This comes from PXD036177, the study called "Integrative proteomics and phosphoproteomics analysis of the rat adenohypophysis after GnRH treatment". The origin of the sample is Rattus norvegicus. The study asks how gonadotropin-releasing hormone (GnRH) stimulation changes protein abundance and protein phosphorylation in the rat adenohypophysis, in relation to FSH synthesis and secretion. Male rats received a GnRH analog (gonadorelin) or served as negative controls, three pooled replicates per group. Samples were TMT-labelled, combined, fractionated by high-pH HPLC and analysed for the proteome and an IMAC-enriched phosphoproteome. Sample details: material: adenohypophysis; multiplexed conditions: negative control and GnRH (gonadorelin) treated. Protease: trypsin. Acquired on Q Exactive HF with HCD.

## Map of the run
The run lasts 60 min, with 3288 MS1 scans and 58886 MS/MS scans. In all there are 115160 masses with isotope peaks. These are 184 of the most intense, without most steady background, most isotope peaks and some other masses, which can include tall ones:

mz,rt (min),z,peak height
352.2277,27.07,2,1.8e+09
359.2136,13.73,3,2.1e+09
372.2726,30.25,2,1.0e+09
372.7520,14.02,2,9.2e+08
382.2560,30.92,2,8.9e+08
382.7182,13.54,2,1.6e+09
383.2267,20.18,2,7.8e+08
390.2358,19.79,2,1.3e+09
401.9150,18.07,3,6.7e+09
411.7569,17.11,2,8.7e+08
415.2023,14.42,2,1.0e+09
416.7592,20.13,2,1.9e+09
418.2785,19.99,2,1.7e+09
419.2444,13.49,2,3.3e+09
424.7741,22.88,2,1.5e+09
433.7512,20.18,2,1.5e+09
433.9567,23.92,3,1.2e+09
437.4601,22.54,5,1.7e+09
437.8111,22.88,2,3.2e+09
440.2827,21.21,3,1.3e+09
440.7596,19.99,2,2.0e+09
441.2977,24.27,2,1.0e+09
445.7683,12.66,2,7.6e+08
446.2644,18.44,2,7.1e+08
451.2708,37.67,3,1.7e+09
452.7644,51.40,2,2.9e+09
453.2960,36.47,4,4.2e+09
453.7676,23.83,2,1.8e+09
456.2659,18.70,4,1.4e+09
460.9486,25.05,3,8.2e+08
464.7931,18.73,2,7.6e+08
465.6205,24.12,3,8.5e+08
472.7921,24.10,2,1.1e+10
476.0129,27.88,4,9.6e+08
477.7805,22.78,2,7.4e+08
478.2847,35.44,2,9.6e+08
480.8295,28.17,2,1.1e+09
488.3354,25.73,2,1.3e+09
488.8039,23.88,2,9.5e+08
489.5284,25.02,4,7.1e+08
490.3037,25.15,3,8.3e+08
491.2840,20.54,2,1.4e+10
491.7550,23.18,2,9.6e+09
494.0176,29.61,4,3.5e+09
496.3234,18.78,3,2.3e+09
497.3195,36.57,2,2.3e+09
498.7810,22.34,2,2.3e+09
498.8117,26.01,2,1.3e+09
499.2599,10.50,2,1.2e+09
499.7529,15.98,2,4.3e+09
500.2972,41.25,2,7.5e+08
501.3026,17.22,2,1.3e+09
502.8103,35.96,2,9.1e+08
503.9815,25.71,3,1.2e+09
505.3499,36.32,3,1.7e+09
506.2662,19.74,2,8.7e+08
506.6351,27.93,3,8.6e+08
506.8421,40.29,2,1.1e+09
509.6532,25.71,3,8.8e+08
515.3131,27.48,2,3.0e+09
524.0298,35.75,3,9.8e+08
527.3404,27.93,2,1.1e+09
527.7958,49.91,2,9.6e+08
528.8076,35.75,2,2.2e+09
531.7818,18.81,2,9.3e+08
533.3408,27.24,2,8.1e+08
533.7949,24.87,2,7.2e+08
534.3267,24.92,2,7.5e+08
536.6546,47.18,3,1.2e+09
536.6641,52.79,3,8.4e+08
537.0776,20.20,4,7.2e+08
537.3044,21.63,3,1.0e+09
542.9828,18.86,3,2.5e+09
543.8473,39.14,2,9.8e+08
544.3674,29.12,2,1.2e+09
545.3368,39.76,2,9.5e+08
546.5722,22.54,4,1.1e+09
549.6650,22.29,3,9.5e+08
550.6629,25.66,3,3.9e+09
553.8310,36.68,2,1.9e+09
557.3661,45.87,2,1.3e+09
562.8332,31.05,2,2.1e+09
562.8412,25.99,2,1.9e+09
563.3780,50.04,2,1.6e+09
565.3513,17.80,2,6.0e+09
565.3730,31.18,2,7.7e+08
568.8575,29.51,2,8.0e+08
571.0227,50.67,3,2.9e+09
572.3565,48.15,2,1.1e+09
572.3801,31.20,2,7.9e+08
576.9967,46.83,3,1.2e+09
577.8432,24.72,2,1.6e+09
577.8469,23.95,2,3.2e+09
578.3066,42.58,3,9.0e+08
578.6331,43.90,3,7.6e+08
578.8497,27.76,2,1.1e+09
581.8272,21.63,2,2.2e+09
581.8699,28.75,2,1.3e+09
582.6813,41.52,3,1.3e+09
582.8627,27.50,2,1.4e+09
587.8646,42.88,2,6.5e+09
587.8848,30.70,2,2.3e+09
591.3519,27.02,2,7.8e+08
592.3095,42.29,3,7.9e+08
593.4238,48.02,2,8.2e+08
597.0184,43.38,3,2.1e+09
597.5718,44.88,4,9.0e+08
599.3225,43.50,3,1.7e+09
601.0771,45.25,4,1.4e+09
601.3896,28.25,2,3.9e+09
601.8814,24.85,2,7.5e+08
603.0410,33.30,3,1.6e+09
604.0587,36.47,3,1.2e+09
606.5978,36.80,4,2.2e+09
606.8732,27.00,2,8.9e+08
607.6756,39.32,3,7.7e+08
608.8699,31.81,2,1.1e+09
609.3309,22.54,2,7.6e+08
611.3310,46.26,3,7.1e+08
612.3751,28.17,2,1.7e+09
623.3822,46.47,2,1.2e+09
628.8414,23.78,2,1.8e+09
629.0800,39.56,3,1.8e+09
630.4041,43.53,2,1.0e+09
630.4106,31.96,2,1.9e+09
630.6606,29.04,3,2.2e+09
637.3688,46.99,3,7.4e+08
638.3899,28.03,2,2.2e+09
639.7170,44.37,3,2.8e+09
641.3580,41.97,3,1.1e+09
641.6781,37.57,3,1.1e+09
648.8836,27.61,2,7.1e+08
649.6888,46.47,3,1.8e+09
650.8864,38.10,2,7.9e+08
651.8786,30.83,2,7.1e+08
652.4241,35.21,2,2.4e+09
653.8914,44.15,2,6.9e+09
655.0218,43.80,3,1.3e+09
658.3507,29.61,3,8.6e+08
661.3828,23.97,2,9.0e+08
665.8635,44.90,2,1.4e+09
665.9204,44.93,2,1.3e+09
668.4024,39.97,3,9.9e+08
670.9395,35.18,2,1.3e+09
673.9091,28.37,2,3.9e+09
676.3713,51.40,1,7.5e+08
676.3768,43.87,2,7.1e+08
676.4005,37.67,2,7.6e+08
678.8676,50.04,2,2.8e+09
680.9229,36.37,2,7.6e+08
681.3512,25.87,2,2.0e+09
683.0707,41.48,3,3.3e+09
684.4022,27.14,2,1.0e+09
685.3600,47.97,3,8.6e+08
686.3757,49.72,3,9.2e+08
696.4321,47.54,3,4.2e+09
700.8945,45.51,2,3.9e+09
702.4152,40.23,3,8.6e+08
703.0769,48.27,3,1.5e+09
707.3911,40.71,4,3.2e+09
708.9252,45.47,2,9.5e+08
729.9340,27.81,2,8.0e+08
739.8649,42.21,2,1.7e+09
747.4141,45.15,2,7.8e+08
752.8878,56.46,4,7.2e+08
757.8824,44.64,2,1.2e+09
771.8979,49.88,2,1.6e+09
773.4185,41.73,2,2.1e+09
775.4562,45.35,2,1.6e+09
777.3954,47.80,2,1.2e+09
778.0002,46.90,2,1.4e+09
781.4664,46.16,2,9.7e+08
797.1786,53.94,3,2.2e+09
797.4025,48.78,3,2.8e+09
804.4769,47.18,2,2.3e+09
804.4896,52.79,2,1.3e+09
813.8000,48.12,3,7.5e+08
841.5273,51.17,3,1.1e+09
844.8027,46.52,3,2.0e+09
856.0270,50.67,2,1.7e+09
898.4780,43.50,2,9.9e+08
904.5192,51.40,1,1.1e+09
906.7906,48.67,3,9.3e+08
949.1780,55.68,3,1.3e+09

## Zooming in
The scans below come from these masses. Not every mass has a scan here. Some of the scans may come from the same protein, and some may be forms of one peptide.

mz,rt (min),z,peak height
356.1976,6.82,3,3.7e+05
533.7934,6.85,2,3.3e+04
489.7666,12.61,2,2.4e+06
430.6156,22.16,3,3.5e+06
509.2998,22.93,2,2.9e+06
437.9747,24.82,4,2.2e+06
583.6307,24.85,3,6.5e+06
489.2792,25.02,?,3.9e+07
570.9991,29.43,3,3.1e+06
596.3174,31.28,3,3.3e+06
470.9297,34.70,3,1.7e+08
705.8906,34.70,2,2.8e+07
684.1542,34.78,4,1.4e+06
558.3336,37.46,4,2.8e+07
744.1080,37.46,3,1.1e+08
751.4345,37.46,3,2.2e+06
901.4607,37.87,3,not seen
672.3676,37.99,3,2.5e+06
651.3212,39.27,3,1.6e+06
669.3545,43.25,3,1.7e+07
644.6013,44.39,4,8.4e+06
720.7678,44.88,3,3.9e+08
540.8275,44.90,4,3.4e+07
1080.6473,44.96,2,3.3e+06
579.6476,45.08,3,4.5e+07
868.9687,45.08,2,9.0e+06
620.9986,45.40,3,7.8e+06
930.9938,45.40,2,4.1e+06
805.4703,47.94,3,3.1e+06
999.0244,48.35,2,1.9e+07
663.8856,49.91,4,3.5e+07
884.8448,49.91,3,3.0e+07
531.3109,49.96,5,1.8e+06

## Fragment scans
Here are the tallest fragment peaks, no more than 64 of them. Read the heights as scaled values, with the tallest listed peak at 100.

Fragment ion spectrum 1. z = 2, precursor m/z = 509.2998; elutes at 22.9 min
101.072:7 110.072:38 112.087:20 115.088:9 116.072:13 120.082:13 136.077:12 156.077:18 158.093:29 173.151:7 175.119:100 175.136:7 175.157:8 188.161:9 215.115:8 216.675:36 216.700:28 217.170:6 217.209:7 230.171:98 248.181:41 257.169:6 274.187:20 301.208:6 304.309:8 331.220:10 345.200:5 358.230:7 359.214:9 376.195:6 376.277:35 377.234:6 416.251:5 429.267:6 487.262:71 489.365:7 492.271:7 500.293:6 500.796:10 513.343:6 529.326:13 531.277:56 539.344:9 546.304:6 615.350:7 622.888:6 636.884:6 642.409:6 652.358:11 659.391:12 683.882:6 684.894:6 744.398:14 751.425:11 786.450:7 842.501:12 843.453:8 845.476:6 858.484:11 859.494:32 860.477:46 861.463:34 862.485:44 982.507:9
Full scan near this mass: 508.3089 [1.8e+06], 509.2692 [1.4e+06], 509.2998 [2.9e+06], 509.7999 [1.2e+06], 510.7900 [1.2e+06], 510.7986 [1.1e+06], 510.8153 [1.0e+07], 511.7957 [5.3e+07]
Plausible peptides:
1. (+229.16)-ELGLGSGR - 0.99
From: von Willebrand factor A domain containing 5B1 (Vwa5b1, D3ZP60)
Peak labels:
y_1	175.12
y_4	376.20
y_6	546.30
y_7	659.39
b_1	359.21
b_3	529.33
b_4	642.41
b_6	786.45
y_1-NH3	158.09
y_2-NH3	215.12
a_1	331.22
precursor-H2O++	500.29
precursor-NH3++	500.80
imm R-NH3	112.09
cleaved tag	230.17

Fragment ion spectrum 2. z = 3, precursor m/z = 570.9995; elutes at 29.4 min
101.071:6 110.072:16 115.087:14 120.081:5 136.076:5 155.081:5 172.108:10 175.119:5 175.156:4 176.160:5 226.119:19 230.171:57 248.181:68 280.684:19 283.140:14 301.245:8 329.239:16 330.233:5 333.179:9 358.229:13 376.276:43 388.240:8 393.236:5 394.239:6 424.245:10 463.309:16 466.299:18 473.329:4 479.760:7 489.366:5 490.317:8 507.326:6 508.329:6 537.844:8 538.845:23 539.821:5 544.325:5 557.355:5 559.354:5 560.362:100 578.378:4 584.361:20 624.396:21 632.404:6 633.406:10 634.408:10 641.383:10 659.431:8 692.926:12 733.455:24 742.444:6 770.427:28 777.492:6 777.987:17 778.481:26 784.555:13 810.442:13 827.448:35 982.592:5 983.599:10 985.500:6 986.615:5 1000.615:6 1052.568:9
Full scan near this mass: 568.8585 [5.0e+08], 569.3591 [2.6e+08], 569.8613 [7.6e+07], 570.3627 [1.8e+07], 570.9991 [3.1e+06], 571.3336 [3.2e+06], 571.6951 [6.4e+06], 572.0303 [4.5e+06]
Plausible peptides:
1. (+229.16)-ASPVGEGPQVPSK(+229.16) - 0.99
From: Cdc42 effector protein 1 (Cdc42ep1, A1A5P0)
Peak labels:
y_1	376.28
y_2	463.31
y_3	560.36
y_3++	280.68
y_4	659.43
b_2	388.24
b_4	584.36
b_5	641.38
b_6	770.43
b_7	827.45
b_9	1052.57
int. GPQ	283.14
imm Q	101.07
cleaved tag	230.17

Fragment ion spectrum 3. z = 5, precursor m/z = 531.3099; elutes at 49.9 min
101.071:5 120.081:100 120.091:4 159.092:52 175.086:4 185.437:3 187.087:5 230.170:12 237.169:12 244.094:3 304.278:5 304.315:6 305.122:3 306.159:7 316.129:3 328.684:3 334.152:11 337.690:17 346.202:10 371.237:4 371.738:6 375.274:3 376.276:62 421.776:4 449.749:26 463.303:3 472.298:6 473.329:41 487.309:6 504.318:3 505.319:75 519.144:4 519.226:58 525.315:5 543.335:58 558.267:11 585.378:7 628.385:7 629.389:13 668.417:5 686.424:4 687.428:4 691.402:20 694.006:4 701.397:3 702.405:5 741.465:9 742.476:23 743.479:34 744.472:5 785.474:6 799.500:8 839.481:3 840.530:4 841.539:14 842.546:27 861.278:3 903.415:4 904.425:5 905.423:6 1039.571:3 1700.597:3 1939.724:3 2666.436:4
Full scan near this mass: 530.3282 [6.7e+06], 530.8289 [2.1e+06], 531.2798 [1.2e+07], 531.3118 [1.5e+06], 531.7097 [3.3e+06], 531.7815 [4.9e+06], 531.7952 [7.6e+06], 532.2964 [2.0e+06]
Plausible peptides:
1. (+229.16)-EILTLLQGVHQGTGFQDIPK(+229.16) - 0.90
From: Translin (Tsn, E9PT79)
Peak labels:
y_1	376.28
y_2	473.33
y_2++	237.17
b_2	472.30
b_3	585.38
b_4	686.42
b_5	799.50
b_4-H2O	668.42
imm Q	101.07
imm F	120.08
cleaved tag	230.17

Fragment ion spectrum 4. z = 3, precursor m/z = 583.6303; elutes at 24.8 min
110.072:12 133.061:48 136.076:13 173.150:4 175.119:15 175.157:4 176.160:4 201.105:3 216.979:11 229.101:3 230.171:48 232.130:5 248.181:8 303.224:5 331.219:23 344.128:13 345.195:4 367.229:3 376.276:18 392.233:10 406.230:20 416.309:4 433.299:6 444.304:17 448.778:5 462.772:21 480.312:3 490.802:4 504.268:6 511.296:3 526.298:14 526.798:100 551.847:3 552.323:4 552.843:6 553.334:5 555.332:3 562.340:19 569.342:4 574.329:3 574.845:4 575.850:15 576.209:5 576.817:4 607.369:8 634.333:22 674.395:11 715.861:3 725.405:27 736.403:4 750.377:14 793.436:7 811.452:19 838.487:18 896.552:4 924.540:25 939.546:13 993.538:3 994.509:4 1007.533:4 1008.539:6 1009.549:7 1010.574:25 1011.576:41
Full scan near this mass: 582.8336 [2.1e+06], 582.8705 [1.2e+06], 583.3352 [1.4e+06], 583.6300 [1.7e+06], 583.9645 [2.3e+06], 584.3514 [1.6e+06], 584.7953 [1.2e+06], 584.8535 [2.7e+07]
Plausible peptides:
1. (+229.16)-HIGHHLPMDYSVN - 0.99
From: N-acetyl-D-glucosamine kinase (Nagk, P81799)
Peak labels:
y_1	133.06
y_2	232.13
b_1	367.23
b_2	480.31
b_4	674.40
b_5	811.45
b_5++	406.23
b_6	924.54
b_6++	462.77
b_7++	511.30
b_8++	576.82
b_9++	634.33
b_10++	715.86
b_5-H2O	793.44
b_11-H2O++	750.38
int. PMD	344.13
imm H	110.07
imm Y	136.08
cleaved tag	230.17

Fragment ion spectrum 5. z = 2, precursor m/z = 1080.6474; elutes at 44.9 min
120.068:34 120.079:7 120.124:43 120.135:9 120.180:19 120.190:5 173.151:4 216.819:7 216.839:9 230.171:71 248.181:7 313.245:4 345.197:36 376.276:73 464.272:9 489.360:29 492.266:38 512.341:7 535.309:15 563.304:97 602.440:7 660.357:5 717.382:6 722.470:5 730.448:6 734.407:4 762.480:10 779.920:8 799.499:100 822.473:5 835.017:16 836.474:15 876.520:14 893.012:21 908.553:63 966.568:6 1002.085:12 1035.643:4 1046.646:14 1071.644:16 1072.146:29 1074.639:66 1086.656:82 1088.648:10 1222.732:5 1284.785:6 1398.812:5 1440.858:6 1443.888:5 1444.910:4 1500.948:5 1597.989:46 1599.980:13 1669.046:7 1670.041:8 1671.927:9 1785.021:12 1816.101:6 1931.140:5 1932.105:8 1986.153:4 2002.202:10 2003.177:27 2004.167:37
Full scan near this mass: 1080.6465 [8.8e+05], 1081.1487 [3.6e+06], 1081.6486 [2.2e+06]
Plausible peptides:
1. (+229.16)-DFAPGK(+229.16)PLNC(+57.02)IIK(+229.16) - 0.99
From: Aconitate hydratase, mitochondrial (Aco2, Q9ER34)
Peak labels:
y_1	376.28
y_2	489.36
y_3	602.44
y_4	762.48
y_5	876.52
y_7	1086.66
y_8++	722.47
y_9	1500.95
y_10	1597.99
y_10++	799.50
y_11	1669.05
y_11++	835.02
y_12	1816.10
y_12++	908.55
b_1	345.20
b_2	492.27
b_3	563.30
b_4	660.36
b_5	717.38
b_6	1074.64
b_8	1284.79
b_9	1398.81
b_10++	779.92
b_11	1671.93
b_11++	836.47
b_12	1785.02
b_12++	893.01
a_2	464.27
a_3	535.31
a_6	1046.65
precursor-H2O++	1071.64
precursor-NH3++	1072.15
int. PGK(+229.16)	512.34
imm F	120.08
cleaved tag	230.17
y_11 isotope	1670.04

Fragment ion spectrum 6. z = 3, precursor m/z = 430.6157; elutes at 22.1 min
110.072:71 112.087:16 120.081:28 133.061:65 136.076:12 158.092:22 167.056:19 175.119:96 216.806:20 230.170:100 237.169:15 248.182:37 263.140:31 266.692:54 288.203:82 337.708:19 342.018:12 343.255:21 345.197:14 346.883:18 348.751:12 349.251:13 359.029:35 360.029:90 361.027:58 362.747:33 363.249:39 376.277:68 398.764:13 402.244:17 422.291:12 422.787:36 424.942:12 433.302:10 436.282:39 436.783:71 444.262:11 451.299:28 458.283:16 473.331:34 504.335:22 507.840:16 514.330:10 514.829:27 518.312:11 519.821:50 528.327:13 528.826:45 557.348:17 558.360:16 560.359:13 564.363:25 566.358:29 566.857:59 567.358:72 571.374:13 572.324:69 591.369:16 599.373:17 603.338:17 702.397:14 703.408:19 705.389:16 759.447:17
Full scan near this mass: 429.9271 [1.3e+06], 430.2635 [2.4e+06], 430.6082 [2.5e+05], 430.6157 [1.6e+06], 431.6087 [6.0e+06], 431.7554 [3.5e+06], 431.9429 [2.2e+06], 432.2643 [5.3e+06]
Plausible peptides:
1. (+229.16)-K(+229.16)NLSLTR - 0.75
From: Wolf-Hirschhorn syndrome candidate 2 (Human) (Nelfa, Q5U2N1), if the peptide is right
Peak labels:
y_1	175.12
y_6	703.41
b_4++	451.30
b_5++	507.84
b_6++	558.36
y_1-NH3	158.09
precursor-NH3+++	424.94
imm R-NH3	112.09
cleaved tag	230.17

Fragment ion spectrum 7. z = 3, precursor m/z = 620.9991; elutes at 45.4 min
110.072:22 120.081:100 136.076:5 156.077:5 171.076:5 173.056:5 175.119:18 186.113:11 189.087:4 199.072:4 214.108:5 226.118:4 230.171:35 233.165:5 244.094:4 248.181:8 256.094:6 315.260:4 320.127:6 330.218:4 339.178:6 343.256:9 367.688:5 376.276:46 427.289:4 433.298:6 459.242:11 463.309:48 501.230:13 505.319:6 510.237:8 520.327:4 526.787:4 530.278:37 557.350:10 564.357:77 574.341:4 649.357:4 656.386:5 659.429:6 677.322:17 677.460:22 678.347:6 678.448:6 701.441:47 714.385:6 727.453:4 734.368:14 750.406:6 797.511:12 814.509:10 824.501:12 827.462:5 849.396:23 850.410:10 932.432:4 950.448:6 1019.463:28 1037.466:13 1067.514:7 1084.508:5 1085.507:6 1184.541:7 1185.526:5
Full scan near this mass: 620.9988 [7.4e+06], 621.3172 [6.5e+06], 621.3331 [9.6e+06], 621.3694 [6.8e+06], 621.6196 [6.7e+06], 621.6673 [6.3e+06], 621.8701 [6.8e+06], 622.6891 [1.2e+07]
Plausible peptides:
1. (+229.16)-GGDAFGDTSFLTSK(+229.16) - 0.99
From: a variant or close relative of Cdc42 effector protein 1 (Cdc42ep1, A1A5P0)
Peak labels:
y_1	376.28
y_2	463.31
y_3	564.36
b_3	459.24
b_4	530.28
b_6	734.37
b_7	849.40
b_8	950.45
b_10	1184.54
y_4-H2O	659.43
y_4-H2O++	330.22
b_8-H2O	932.43
b_9-H2O	1019.46
int. TS-H2O	171.08
int. GD	173.06
int. TS	189.09
int. GDA	244.09
int. FGD	320.13
imm F	120.08
cleaved tag	230.17

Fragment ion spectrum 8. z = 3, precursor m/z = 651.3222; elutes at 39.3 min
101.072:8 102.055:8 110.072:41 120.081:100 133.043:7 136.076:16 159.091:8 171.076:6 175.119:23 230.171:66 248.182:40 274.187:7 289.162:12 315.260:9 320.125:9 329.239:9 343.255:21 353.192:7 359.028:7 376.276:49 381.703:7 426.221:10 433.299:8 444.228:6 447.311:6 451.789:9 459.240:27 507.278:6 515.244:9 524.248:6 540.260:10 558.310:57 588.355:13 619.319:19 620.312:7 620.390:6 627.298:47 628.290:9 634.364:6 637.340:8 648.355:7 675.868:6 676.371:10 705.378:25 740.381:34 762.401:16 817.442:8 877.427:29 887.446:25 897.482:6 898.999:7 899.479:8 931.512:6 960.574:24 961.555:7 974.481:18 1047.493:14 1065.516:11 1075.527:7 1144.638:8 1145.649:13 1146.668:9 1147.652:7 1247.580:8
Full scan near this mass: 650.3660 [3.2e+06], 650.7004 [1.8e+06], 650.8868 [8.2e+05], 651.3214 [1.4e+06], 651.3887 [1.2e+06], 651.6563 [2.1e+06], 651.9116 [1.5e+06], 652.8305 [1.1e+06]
Plausible peptides:
1. (+229.16)-GGDVFGDTSFLSNHGGR - 0.99
From: Cdc42 effector protein 1 (Cdc42ep1, A1A5P0)
Peak labels:
y_1	175.12
y_3	289.16
y_4	426.22
y_5	540.26
y_6	627.30
y_7	740.38
y_8	887.45
y_8++	444.23
y_9	974.48
y_10	1075.53
y_12	1247.58
b_3	459.24
b_4	558.31
b_5	705.38
b_6	762.40
b_7	877.43
b_9	1065.52
b_9-H2O	1047.49
int. FGD	320.13
imm H	110.07
imm F	120.08
cleaved tag	230.17

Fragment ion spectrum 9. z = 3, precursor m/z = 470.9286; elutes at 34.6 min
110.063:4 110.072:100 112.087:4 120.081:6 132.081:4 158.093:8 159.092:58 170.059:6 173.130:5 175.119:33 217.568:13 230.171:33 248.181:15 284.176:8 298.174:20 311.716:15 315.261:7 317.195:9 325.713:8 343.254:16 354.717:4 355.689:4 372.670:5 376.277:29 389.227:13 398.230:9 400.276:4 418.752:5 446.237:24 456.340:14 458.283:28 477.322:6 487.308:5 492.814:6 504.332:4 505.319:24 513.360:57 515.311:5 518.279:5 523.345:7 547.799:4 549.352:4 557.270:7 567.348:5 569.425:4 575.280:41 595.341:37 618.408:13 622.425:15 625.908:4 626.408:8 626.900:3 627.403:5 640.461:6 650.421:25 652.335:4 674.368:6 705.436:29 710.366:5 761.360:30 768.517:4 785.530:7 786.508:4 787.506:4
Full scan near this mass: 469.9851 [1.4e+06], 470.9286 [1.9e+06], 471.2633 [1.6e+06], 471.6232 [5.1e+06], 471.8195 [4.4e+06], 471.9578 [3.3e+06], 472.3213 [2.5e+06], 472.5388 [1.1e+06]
Plausible peptides:
1. (+229.16)-LLGHWEEAAR - 0.99
From: Hsc70-interacting protein (St13, P50503)
Peak labels:
y_1	175.12
y_3	317.20
y_4	446.24
y_5	575.28
y_6	761.36
b_1	343.25
b_2	456.34
b_3	513.36
b_4	650.42
b_4++	325.71
b_5++	418.75
b_7++	547.80
y_1-NH3	158.09
y_5-H2O	557.27
y_6-NH3++	372.67
a_1	315.26
a_4	622.43
imm H	110.07
imm R-NH3	112.09
imm W	159.09
cleaved tag	230.17

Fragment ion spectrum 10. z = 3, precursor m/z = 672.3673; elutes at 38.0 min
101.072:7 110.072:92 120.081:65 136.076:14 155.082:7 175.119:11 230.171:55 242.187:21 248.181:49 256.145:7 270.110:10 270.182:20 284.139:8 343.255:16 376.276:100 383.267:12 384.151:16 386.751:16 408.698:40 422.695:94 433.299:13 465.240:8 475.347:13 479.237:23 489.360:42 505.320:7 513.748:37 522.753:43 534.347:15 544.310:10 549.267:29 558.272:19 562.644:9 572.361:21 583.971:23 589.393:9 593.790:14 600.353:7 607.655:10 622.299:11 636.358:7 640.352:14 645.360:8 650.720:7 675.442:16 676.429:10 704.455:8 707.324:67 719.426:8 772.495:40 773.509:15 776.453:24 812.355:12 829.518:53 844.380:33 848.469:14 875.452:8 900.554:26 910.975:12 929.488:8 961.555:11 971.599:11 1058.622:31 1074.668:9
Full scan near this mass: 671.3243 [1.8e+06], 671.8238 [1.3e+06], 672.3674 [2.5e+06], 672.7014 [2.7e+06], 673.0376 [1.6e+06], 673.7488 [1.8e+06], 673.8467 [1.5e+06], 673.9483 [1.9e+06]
Plausible peptides:
1. (+229.16)-C(+57.02)TTDHISAAGPWLK(+229.16) - 0.99
From: Aconitate hydratase, mitochondrial (Aco2, Q9ER34)
Peak labels:
y_1	376.28
y_2	489.36
y_3	675.44
y_4	772.50
y_4++	386.75
y_5	829.52
y_6	900.55
y_8	1058.62
b_4	707.32
b_5	844.38
b_5++	422.70
b_6++	479.24
b_7++	522.75
b_8++	558.27
b_9++	593.79
b_10++	622.30
b_7-H2O++	513.75
b_8-H2O++	549.27
int. GP	155.08
int. PW-CO	256.15
int. PW	284.14
imm H	110.07
cleaved tag	230.17

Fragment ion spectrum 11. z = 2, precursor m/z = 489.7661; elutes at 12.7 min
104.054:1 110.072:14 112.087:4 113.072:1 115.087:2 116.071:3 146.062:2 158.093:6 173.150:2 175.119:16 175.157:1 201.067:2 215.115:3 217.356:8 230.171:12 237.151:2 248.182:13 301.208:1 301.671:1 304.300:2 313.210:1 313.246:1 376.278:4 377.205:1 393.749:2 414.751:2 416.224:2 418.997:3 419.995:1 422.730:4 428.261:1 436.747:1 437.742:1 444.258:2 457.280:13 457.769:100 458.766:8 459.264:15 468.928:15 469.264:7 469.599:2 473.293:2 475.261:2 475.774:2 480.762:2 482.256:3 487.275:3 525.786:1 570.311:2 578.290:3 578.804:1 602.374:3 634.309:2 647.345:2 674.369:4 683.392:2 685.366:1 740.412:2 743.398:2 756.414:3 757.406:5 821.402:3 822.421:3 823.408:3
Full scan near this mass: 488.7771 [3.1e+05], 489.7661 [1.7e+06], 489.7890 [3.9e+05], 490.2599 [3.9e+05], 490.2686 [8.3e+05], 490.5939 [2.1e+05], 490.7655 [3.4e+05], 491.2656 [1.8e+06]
Plausible peptides:
1. (+229.16)-AGEM(+15.99)LGR - 0.90
From: N-acetyl-D-glucosamine kinase (Nagk, P81799)
Peak labels:
y_1	175.12
b_1	301.21
b_3	487.28
b_4	634.31
y_1-NH3	158.09
y_2-NH3	215.12
y_4-CH4SO	428.26
b_3-H2O	469.26
b_4-CH4SO	570.31
b_5-CH4SO	683.39
b_6-CH4SO	740.41
precursor-CH4SO++	457.77
precursor-H2O++	480.76
imm M	104.05
imm R-NH3	112.09
cleaved tag	230.17

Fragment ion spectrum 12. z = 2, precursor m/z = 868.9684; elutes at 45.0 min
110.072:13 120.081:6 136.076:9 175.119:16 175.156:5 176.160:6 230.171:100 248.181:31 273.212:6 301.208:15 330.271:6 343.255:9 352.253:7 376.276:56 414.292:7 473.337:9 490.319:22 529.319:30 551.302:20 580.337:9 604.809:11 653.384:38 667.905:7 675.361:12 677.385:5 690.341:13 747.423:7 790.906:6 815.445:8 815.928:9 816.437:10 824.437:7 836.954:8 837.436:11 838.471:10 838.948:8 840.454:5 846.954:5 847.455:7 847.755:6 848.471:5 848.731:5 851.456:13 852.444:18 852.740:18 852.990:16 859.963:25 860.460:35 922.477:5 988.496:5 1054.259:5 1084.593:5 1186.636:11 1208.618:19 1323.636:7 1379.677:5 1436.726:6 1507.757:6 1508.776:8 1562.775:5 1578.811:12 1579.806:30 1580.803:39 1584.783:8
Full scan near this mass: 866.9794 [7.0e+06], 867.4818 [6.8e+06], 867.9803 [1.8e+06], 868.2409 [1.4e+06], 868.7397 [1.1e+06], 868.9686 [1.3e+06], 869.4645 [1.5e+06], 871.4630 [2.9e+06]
Plausible peptides:
1. (+229.16)-ALDFAVSEYNK(+229.16) + a sodium ion in place of a proton (+21.982 Da) (site open) - 0.90
From: Cystatin-C (Cst3, P14841)
Peak labels:
y_1	376.28
y_2	490.32
y_3	653.38
y_8	1208.62
y_8++	604.81
y_9	1323.64
y_10	1436.73
b_1	301.21
b_2	414.29
b_3	529.32
b_5	747.42
a_1	273.21
precursor-H2O++	859.96
precursor-NH3++	860.46
imm F	120.08
imm Y	136.08
cleaved tag	230.17

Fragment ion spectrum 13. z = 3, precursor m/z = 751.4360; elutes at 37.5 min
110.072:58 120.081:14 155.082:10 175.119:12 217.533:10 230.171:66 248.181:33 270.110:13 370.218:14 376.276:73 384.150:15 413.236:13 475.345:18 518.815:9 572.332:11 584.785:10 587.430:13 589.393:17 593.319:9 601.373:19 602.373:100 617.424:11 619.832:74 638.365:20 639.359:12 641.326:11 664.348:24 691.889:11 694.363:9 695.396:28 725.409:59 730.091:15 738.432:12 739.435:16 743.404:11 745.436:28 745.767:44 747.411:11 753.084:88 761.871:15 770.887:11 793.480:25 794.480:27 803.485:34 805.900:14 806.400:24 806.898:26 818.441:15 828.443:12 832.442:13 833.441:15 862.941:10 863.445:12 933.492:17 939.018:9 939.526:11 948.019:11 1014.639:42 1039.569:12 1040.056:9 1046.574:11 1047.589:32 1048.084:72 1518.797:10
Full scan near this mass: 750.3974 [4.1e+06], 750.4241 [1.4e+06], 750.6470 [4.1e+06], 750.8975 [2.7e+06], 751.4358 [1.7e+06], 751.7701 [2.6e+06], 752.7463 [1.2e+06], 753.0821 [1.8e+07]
Plausible peptides: unknown

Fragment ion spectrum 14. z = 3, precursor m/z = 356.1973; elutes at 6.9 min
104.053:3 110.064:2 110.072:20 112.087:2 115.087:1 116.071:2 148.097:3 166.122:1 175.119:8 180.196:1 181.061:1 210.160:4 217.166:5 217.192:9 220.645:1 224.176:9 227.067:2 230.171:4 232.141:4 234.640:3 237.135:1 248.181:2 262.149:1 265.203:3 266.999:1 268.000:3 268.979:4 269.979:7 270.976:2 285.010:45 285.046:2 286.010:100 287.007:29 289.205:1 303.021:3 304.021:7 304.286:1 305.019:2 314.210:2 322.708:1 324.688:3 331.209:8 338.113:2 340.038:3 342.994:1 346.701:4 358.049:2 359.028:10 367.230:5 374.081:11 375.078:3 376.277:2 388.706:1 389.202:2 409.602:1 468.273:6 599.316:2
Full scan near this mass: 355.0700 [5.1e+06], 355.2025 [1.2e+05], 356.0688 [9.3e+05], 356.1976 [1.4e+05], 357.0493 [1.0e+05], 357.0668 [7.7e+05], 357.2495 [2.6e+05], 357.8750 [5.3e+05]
Plausible peptides:
1. (+229.16)-HTMHVGR - 0.99
From: Cdc42 effector protein 1 (Cdc42ep1, A1A5P0)
Peak labels:
y_1	175.12
y_2	232.14
y_3	331.21
b_1	367.23
b_2	468.27
b_2++	234.64
b_3	599.32
imm M	104.05
imm H	110.07
imm R-NH3	112.09
cleaved tag	230.17

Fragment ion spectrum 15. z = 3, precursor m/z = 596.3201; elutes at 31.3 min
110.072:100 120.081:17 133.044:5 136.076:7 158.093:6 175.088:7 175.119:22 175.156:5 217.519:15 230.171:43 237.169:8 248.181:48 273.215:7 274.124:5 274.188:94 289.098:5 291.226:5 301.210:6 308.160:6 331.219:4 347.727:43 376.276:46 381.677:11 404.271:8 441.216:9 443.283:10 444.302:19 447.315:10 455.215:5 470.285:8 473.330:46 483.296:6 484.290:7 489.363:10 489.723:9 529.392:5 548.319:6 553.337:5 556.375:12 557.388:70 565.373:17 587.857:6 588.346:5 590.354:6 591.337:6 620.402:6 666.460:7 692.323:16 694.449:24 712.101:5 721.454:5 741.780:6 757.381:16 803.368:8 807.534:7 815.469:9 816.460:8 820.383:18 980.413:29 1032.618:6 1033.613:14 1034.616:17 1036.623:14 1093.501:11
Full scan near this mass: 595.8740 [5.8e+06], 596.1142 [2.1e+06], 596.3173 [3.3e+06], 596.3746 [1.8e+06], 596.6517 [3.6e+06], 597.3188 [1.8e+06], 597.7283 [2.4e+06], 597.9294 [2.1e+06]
Plausible peptides:
1. (+229.16)-TLLHLC(+57.02)QSSEDVR - 0.99
From: Pentatricopeptide repeat-containing protein 2, mitochondrial (Ptcd2, A0A8I5ZPV5)
Peak labels:
y_1	175.12
y_2	274.19
y_6	692.32
y_7	820.38
y_8	980.41
y_9	1093.50
b_1	331.22
b_2	444.30
b_3	557.39
b_4	694.45
b_4++	347.73
b_5	807.53
b_5++	404.27
b_6++	484.29
b_7++	548.32
b_11++	757.38
y_1-NH3	158.09
a_3	529.39
int. LC(+57.02)	274.12
int. C(+57.02)Q	289.10
imm H	110.07
imm C(cam)	133.04
cleaved tag	230.17

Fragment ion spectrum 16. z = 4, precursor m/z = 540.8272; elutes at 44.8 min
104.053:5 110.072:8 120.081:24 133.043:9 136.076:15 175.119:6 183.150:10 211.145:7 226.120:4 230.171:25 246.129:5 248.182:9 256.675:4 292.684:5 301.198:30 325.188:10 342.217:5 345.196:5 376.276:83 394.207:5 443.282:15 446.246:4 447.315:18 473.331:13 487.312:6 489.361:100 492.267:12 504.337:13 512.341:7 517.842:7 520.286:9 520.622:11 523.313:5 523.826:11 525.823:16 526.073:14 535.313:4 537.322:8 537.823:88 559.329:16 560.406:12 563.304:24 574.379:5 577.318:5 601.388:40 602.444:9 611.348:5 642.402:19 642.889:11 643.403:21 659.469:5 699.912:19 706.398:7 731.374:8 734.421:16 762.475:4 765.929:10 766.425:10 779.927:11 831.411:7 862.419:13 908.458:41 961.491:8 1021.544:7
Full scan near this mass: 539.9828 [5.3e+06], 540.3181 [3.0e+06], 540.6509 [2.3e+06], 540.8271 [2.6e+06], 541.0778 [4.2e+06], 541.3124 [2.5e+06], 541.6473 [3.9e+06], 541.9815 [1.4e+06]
Same neutral mass as scan 5, in a different charge state and at about the same time. Recurring here: that scan's b_1, b_2, b_3, b_10++, y_1, y_2, y_3 and y_4.
Plausible peptides:
1. (+229.16)-DFAPGK(+229.16)PLNC(+57.02)IIK(+229.16) - 0.99
From: Aconitate hydratase, mitochondrial (Aco2, Q9ER34)
Peak labels:
y_1	376.28
y_2	489.36
y_3	602.44
y_4	762.48
b_1	345.20
b_2	492.27
b_3	563.30
b_6++	537.82
b_8++	642.89
b_9++	699.91
b_10++	779.93
a_3	535.31
int. PL-CO	183.15
int. PL	211.15
int. APG	226.12
int. PLN	325.19
int. PGK(+229.16)	512.34
imm F	120.08
imm C(cam)	133.04
cleaved tag	230.17

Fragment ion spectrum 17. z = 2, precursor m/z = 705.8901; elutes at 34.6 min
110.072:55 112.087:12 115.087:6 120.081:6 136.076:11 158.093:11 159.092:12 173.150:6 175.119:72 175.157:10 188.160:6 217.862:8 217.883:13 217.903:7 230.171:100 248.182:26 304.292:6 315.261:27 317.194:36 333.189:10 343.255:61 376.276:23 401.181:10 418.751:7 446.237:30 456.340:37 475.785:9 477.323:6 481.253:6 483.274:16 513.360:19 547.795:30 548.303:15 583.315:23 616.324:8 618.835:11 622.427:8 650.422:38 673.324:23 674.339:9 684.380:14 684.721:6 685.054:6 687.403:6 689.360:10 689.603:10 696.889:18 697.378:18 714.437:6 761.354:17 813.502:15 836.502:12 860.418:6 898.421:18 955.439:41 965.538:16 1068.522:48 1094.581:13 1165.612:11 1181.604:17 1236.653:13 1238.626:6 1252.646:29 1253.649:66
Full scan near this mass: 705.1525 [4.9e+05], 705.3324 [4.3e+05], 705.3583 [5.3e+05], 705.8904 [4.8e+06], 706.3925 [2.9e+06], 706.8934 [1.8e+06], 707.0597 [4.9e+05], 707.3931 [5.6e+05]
The same neutral mass as scan 9, in a different charge state and at about the same time. Shared peaks include that scan's b_3, b_4, b_5++, b_7++, y_1, y_3, y_4 and y_6.
Plausible peptides:
1. (+229.16)-LLGHWEEAAR - 0.99
From: Hsc70-interacting protein (St13, P50503)
Peak labels:
y_1	175.12
y_3	317.19
y_4	446.24
y_6	761.35
y_7	898.42
y_8	955.44
y_9	1068.52
b_1	343.26
b_2	456.34
b_3	513.36
b_4	650.42
b_5	836.50
b_5++	418.75
b_6	965.54
b_6++	483.27
b_7	1094.58
b_7++	547.80
b_8	1165.61
b_8++	583.32
b_9	1236.65
b_9++	618.84
y_1-NH3	158.09
a_1	315.26
a_4	622.43
precursor-H2O++	696.89
precursor-NH3++	697.38
imm H	110.07
imm R-NH3	112.09
imm W	159.09
cleaved tag	230.17

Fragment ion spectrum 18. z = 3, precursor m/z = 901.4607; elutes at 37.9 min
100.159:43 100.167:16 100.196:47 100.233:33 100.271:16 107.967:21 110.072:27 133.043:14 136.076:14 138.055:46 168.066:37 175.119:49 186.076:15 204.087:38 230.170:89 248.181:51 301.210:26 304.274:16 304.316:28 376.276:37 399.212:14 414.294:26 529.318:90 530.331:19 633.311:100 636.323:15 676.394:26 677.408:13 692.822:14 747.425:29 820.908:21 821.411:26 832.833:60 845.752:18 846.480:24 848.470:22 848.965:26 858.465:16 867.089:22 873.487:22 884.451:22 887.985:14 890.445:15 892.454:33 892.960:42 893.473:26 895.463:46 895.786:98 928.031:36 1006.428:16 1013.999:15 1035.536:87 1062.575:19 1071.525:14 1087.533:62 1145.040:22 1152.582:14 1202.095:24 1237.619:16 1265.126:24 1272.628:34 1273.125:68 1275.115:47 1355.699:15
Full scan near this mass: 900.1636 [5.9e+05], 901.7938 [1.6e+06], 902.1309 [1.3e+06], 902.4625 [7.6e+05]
Compared with scan 12, the neutral mass is about 965.44 Da heavier. Recurring here: scan 12's b_1, b_2, b_3 and b_5. Moved by the same mass, divided by the ion's charge: scan 12's y_8++ to 1087.53 (y_17++ here).
Plausible peptides:
1. (+229.16)-ALDFAVSEYNK(+229.16)GSNDAYHSR - 0.99
From: Cystatin-C (Cst3, P14841)
Peak labels:
y_1	175.12
y_3	399.21
y_5	633.31
y_9	1006.43
y_12++	820.91
y_16++	1014.00
y_17++	1087.53
y_18++	1145.04
b_1	301.21
b_2	414.29
b_3	529.32
b_4	676.39
b_5	747.43
b_6	846.48
b_8	1062.58
b_11++	848.97
b_15++	1035.54
b_17++	1152.58
precursor-H2O+++	895.46
precursor-NH3+++	895.79
imm H	110.07
imm Y	136.08
cleaved tag	230.17
y_12++ isotope	821.41

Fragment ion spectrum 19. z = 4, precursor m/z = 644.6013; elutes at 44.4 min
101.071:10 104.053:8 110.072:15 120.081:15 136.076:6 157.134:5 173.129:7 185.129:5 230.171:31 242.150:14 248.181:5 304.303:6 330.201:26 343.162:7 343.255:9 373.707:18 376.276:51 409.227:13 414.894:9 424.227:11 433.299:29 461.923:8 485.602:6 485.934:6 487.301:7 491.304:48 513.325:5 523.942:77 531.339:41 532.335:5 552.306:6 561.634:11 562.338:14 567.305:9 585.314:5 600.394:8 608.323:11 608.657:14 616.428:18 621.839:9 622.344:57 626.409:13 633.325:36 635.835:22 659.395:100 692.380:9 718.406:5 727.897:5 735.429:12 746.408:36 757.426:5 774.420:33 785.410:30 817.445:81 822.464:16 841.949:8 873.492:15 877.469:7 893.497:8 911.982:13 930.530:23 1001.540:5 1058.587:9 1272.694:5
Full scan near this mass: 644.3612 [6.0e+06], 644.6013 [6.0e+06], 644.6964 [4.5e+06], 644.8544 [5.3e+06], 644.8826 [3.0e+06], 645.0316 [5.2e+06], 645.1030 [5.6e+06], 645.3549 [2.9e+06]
Plausible peptides:
1. (+229.16)-EK(+229.16)EQC(+57.02)HLADLASLMDK(+229.16) - 0.99
From: Small ribosomal subunit protein mS27 (Mrps27, D4A3E8)
Peak labels:
y_1	376.28
y_2	491.30
y_3	622.34
y_4	735.43
y_5	822.46
y_6	893.50
b_5++	567.31
b_6++	635.84
b_6+++	424.23
b_7++	692.38
b_7+++	461.92
b_8++	727.90
b_8+++	485.60
b_9++	785.41
b_9+++	523.94
b_10++	841.95
b_10+++	561.63
b_11++	877.47
b_11+++	585.31
y_4-NH3	718.41
y_8-H2O++	552.31
b_12-H2O++	911.98
imm Q	101.07
imm M	104.05
imm H	110.07
cleaved tag	230.17
b_8+++ isotope	485.93
Likely interfering peptide: (+229.16)-MSNALAIQVDPEGK(+229.16) [z=3] - y_2 433.30, y_3 562.34, b_4 633.33, y_4 659.40, b_5 746.41, y_5 774.42, b_6 817.45, y_6 873.49, b_7 930.53, b_8 1058.59

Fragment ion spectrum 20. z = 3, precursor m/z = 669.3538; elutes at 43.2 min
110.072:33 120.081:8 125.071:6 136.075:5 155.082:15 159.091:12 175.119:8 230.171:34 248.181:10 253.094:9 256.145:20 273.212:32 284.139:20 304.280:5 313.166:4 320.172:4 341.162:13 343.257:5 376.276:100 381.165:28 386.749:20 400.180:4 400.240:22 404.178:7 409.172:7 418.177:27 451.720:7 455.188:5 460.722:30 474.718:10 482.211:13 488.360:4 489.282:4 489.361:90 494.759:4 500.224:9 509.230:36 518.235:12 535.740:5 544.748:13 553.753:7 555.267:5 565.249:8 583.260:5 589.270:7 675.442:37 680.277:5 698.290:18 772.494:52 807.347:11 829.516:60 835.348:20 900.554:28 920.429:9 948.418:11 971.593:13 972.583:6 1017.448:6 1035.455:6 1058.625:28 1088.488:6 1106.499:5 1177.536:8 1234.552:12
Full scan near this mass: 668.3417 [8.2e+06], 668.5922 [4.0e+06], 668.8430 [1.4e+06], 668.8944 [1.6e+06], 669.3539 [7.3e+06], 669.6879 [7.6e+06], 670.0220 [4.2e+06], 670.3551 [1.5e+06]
Compared with scan 10, the neutral mass is about 9.04 Da lighter. Recurring here: scan 10's y_1, y_2, y_3, y_4, y_4++, y_5, y_6 and y_8. Shifted by that mass, divided by the ion's charge: scan 10's b_4 to 698.29, b_5 to 835.35, b_5++ to 418.18, b_6++ to 474.72, b_7++ to 518.24.
Plausible peptides:
1. (+229.16)-C(+47.98)TTDHISAAGPWLK(+229.16) - 0.90
From: Aconitate hydratase, mitochondrial (Aco2, Q9ER34)
Peak labels:
y_1	376.28
y_2	489.36
y_3	675.44
y_4	772.49
y_4++	386.75
y_5	829.52
y_6	900.55
y_7	971.59
y_8	1058.63
b_1	381.17
b_2	482.21
b_3	583.26
b_4	698.29
b_5	835.35
b_5++	418.18
b_6++	474.72
b_7	1035.46
b_7++	518.24
b_8	1106.50
b_8++	553.75
b_9	1177.54
b_9++	589.27
b_10	1234.55
b_3-H2O	565.25
b_4-H2O	680.28
b_5-H2O++	409.17
b_7-H2O	1017.45
b_7-H2O++	509.23
b_8-H2O	1088.49
b_8-H2O++	544.75
a_3	555.27
a_5	807.35
int. GP	155.08
int. DH	253.09
int. PW-CO	256.15
int. PW	284.14
int. GPW	341.16
int. TTDH	455.19
imm H	110.07
imm W	159.09
cleaved tag	230.17

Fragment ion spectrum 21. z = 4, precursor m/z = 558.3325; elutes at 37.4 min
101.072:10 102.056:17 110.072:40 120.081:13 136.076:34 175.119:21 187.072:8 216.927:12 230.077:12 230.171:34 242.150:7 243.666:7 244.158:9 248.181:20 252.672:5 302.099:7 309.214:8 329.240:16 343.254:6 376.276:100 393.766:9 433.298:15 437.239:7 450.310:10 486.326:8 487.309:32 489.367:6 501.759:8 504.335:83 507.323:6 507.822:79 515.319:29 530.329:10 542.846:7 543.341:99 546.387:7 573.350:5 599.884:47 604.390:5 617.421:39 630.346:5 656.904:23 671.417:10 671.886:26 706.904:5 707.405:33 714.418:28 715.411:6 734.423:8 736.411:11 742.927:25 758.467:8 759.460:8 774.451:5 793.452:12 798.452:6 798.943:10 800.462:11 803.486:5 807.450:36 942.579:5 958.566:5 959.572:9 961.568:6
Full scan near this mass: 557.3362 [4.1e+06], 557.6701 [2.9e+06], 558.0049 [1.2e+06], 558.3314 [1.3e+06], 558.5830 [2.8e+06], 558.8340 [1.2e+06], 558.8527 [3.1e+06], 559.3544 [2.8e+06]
Plausible peptides:
1. (+229.16)-K(+229.16)GAAIDALNDGELQK(+229.16) - 0.99
From: Hsc70-interacting protein (St13, P50503)
Peak labels:
y_1	376.28
y_2	504.34
y_2++	252.67
y_3	617.42
y_3++	309.21
y_5	803.49
b_4++	393.77
b_5++	450.31
b_6++	507.82
b_7++	543.34
b_8++	599.88
b_9++	656.90
b_10++	714.42
b_11++	742.93
b_12++	807.45
y_2-H2O	486.33
y_2-NH3	487.31
y_2-NH3++	244.16
b_11-NH3++	734.42
b_12-H2O++	798.45
b_12-NH3++	798.94
int. DA	187.07
int. ND	230.08
int. LQ	242.15
int. DGE	302.10
imm Q	101.07
imm E	102.06
cleaved tag	230.17

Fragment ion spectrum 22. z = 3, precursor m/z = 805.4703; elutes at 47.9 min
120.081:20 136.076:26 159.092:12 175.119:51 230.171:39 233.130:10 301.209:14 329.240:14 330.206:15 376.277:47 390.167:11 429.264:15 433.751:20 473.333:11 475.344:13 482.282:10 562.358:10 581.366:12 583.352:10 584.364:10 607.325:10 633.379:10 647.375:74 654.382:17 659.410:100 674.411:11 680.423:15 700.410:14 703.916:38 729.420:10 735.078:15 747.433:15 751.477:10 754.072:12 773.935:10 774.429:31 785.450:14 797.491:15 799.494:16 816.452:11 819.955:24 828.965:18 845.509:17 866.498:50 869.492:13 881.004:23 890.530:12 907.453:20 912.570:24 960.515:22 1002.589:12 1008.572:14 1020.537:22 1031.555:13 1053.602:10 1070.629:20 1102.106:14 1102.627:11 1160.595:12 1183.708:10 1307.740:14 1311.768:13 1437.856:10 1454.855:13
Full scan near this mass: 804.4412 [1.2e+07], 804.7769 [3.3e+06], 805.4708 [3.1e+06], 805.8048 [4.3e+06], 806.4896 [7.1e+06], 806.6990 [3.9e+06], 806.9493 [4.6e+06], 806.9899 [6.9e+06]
Plausible peptides:
1. (+229.16)-K(+229.16)ALC(+57.02)SFQIYSVPWK(+229.16) - 0.99
From: Cystatin-C (Cst3, P14841)
Peak labels:
y_1	376.28
y_2	562.36
y_3	659.41
y_3++	330.21
y_5	845.51
y_6	1008.57
b_6++	583.35
b_7++	647.38
b_8++	703.92
b_9++	785.45
b_10++	828.97
b_10-H2O++	819.96
b_11-H2O++	869.49
imm F	120.08
imm Y	136.08
imm W	159.09
cleaved tag	230.17

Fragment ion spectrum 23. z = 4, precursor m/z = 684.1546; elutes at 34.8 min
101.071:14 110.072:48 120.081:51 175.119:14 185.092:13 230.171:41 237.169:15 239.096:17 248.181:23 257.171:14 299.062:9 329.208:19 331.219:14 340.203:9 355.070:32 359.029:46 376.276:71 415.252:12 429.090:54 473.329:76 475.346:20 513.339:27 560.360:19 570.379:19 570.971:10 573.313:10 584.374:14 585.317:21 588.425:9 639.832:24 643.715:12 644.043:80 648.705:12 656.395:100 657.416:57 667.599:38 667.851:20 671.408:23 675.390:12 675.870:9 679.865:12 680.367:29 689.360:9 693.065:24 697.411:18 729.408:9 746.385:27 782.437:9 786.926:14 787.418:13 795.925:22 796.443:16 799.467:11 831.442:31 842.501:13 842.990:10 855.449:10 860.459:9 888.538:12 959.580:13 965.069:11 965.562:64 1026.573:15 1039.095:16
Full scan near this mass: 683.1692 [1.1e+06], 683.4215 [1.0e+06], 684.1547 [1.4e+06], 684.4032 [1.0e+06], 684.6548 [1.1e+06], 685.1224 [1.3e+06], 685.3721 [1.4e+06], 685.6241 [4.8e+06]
Plausible peptides:
1. (+229.16)-K(+229.16)ETK(+229.16)PVEVSEDFPSPK(+229.16) - 0.90
From: Dpy-19 like C-mannosyltransferase 3 (Dpy19l3, D4A9G5)
Peak labels:
y_1	376.28
y_2	473.33
y_2++	237.17
y_3	560.36
y_4	657.42
y_4++	329.21
b_11++	965.56
b_11+++	644.04
b_12++	1039.10
b_12+++	693.07
imm F	120.08
cleaved tag	230.17

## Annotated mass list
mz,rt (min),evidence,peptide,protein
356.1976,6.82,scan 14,(+229.16)-HTMHVGR,Cdc42ep1
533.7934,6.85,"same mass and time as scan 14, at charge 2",(+229.16)-HTMHVGR,Cdc42ep1
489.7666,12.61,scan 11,(+229.16)-AGEM(+15.99)LGR,Nagk
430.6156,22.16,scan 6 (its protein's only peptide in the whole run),(+229.16)-K(+229.16)NLSLTR (uncertain),"Nelfa, if the peptide is right (rests on one peptide)"
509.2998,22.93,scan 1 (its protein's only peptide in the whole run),(+229.16)-ELGLGSGR,Vwa5b1 (rests on one peptide)
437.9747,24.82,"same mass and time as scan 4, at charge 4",(+229.16)-HIGHHLPMDYSVN,Nagk
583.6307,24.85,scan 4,(+229.16)-HIGHHLPMDYSVN,Nagk
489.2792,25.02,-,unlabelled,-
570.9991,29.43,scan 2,(+229.16)-ASPVGEGPQVPSK(+229.16),Cdc42ep1
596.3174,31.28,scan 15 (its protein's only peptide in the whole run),(+229.16)-TLLHLC(+57.02)QSSEDVR,Ptcd2 (rests on one peptide)
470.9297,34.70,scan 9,(+229.16)-LLGHWEEAAR,St13
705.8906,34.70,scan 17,(+229.16)-LLGHWEEAAR,St13
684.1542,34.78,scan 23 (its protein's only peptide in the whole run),(+229.16)-K(+229.16)ETK(+229.16)PVEVSEDFPSPK(+229.16),Dpy19l3 (rests on one peptide)
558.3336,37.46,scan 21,(+229.16)-K(+229.16)GAAIDALNDGELQK(+229.16),St13
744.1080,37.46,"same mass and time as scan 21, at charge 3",(+229.16)-K(+229.16)GAAIDALNDGELQK(+229.16),St13
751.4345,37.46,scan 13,unlabelled,-
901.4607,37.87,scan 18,(+229.16)-ALDFAVSEYNK(+229.16)GSNDAYHSR,Cst3
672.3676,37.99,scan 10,(+229.16)-C(+57.02)TTDHISAAGPWLK(+229.16),Aco2
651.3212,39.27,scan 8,(+229.16)-GGDVFGDTSFLSNHGGR,Cdc42ep1
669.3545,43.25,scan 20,(+229.16)-C(+47.98)TTDHISAAGPWLK(+229.16),Aco2
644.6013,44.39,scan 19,(+229.16)-EK(+229.16)EQC(+57.02)HLADLASLMDK(+229.16),Mrps27
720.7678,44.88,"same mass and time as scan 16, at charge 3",(+229.16)-DFAPGK(+229.16)PLNC(+57.02)IIK(+229.16),Aco2
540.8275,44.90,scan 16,(+229.16)-DFAPGK(+229.16)PLNC(+57.02)IIK(+229.16),Aco2
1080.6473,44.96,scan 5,(+229.16)-DFAPGK(+229.16)PLNC(+57.02)IIK(+229.16),Aco2
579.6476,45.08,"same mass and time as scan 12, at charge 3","(+229.16)-ALDFAVSEYNK(+229.16), carrying a sodium ion in place of a proton (+21.982 Da) at an undetermined site",Cst3
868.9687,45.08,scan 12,"(+229.16)-ALDFAVSEYNK(+229.16) and a sodium ion in place of a proton (+21.982 Da), position not fixed by the fragments",Cst3
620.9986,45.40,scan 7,(+229.16)-GGDAFGDTSFLTSK(+229.16),a variant or close relative of Cdc42ep1
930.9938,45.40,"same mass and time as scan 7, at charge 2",(+229.16)-GGDAFGDTSFLTSK(+229.16),a variant or close relative of Cdc42ep1
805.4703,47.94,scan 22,(+229.16)-K(+229.16)ALC(+57.02)SFQIYSVPWK(+229.16),Cst3
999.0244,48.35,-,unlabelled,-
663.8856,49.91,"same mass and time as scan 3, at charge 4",(+229.16)-EILTLLQGVHQGTGFQDIPK(+229.16),Tsn
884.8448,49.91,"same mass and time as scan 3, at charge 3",(+229.16)-EILTLLQGVHQGTGFQDIPK(+229.16),Tsn
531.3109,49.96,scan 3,(+229.16)-EILTLLQGVHQGTGFQDIPK(+229.16),Tsn

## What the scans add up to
- Scans 2, 7, 8 and 14: 4 peptides of Cdc42 effector protein 1 (Cdc42ep1, A1A5P0) or of its close relatives.
- Scans 4 and 11: 2 peptides of N-acetyl-D-glucosamine kinase (Nagk, P81799). These scans cover residues 238-244 and 322-334 of its 343 residues.
- Scans 5, 10, 16 and 20: 2 peptides of Aconitate hydratase, mitochondrial (Aco2, Q9ER34). These scans cover residues 592-605 and 731-743 of its 780 residues.
- Scans 9, 17 and 21: 2 peptides of Hsc70-interacting protein (St13, P50503). These scans cover residues 117-131 and 193-202 of its 368 residues.
- Scans 12, 18 and 22: 3 peptides of Cystatin-C (Cst3, P14841). These scans cover residues 46-65 and 114-127 of its 140 residues.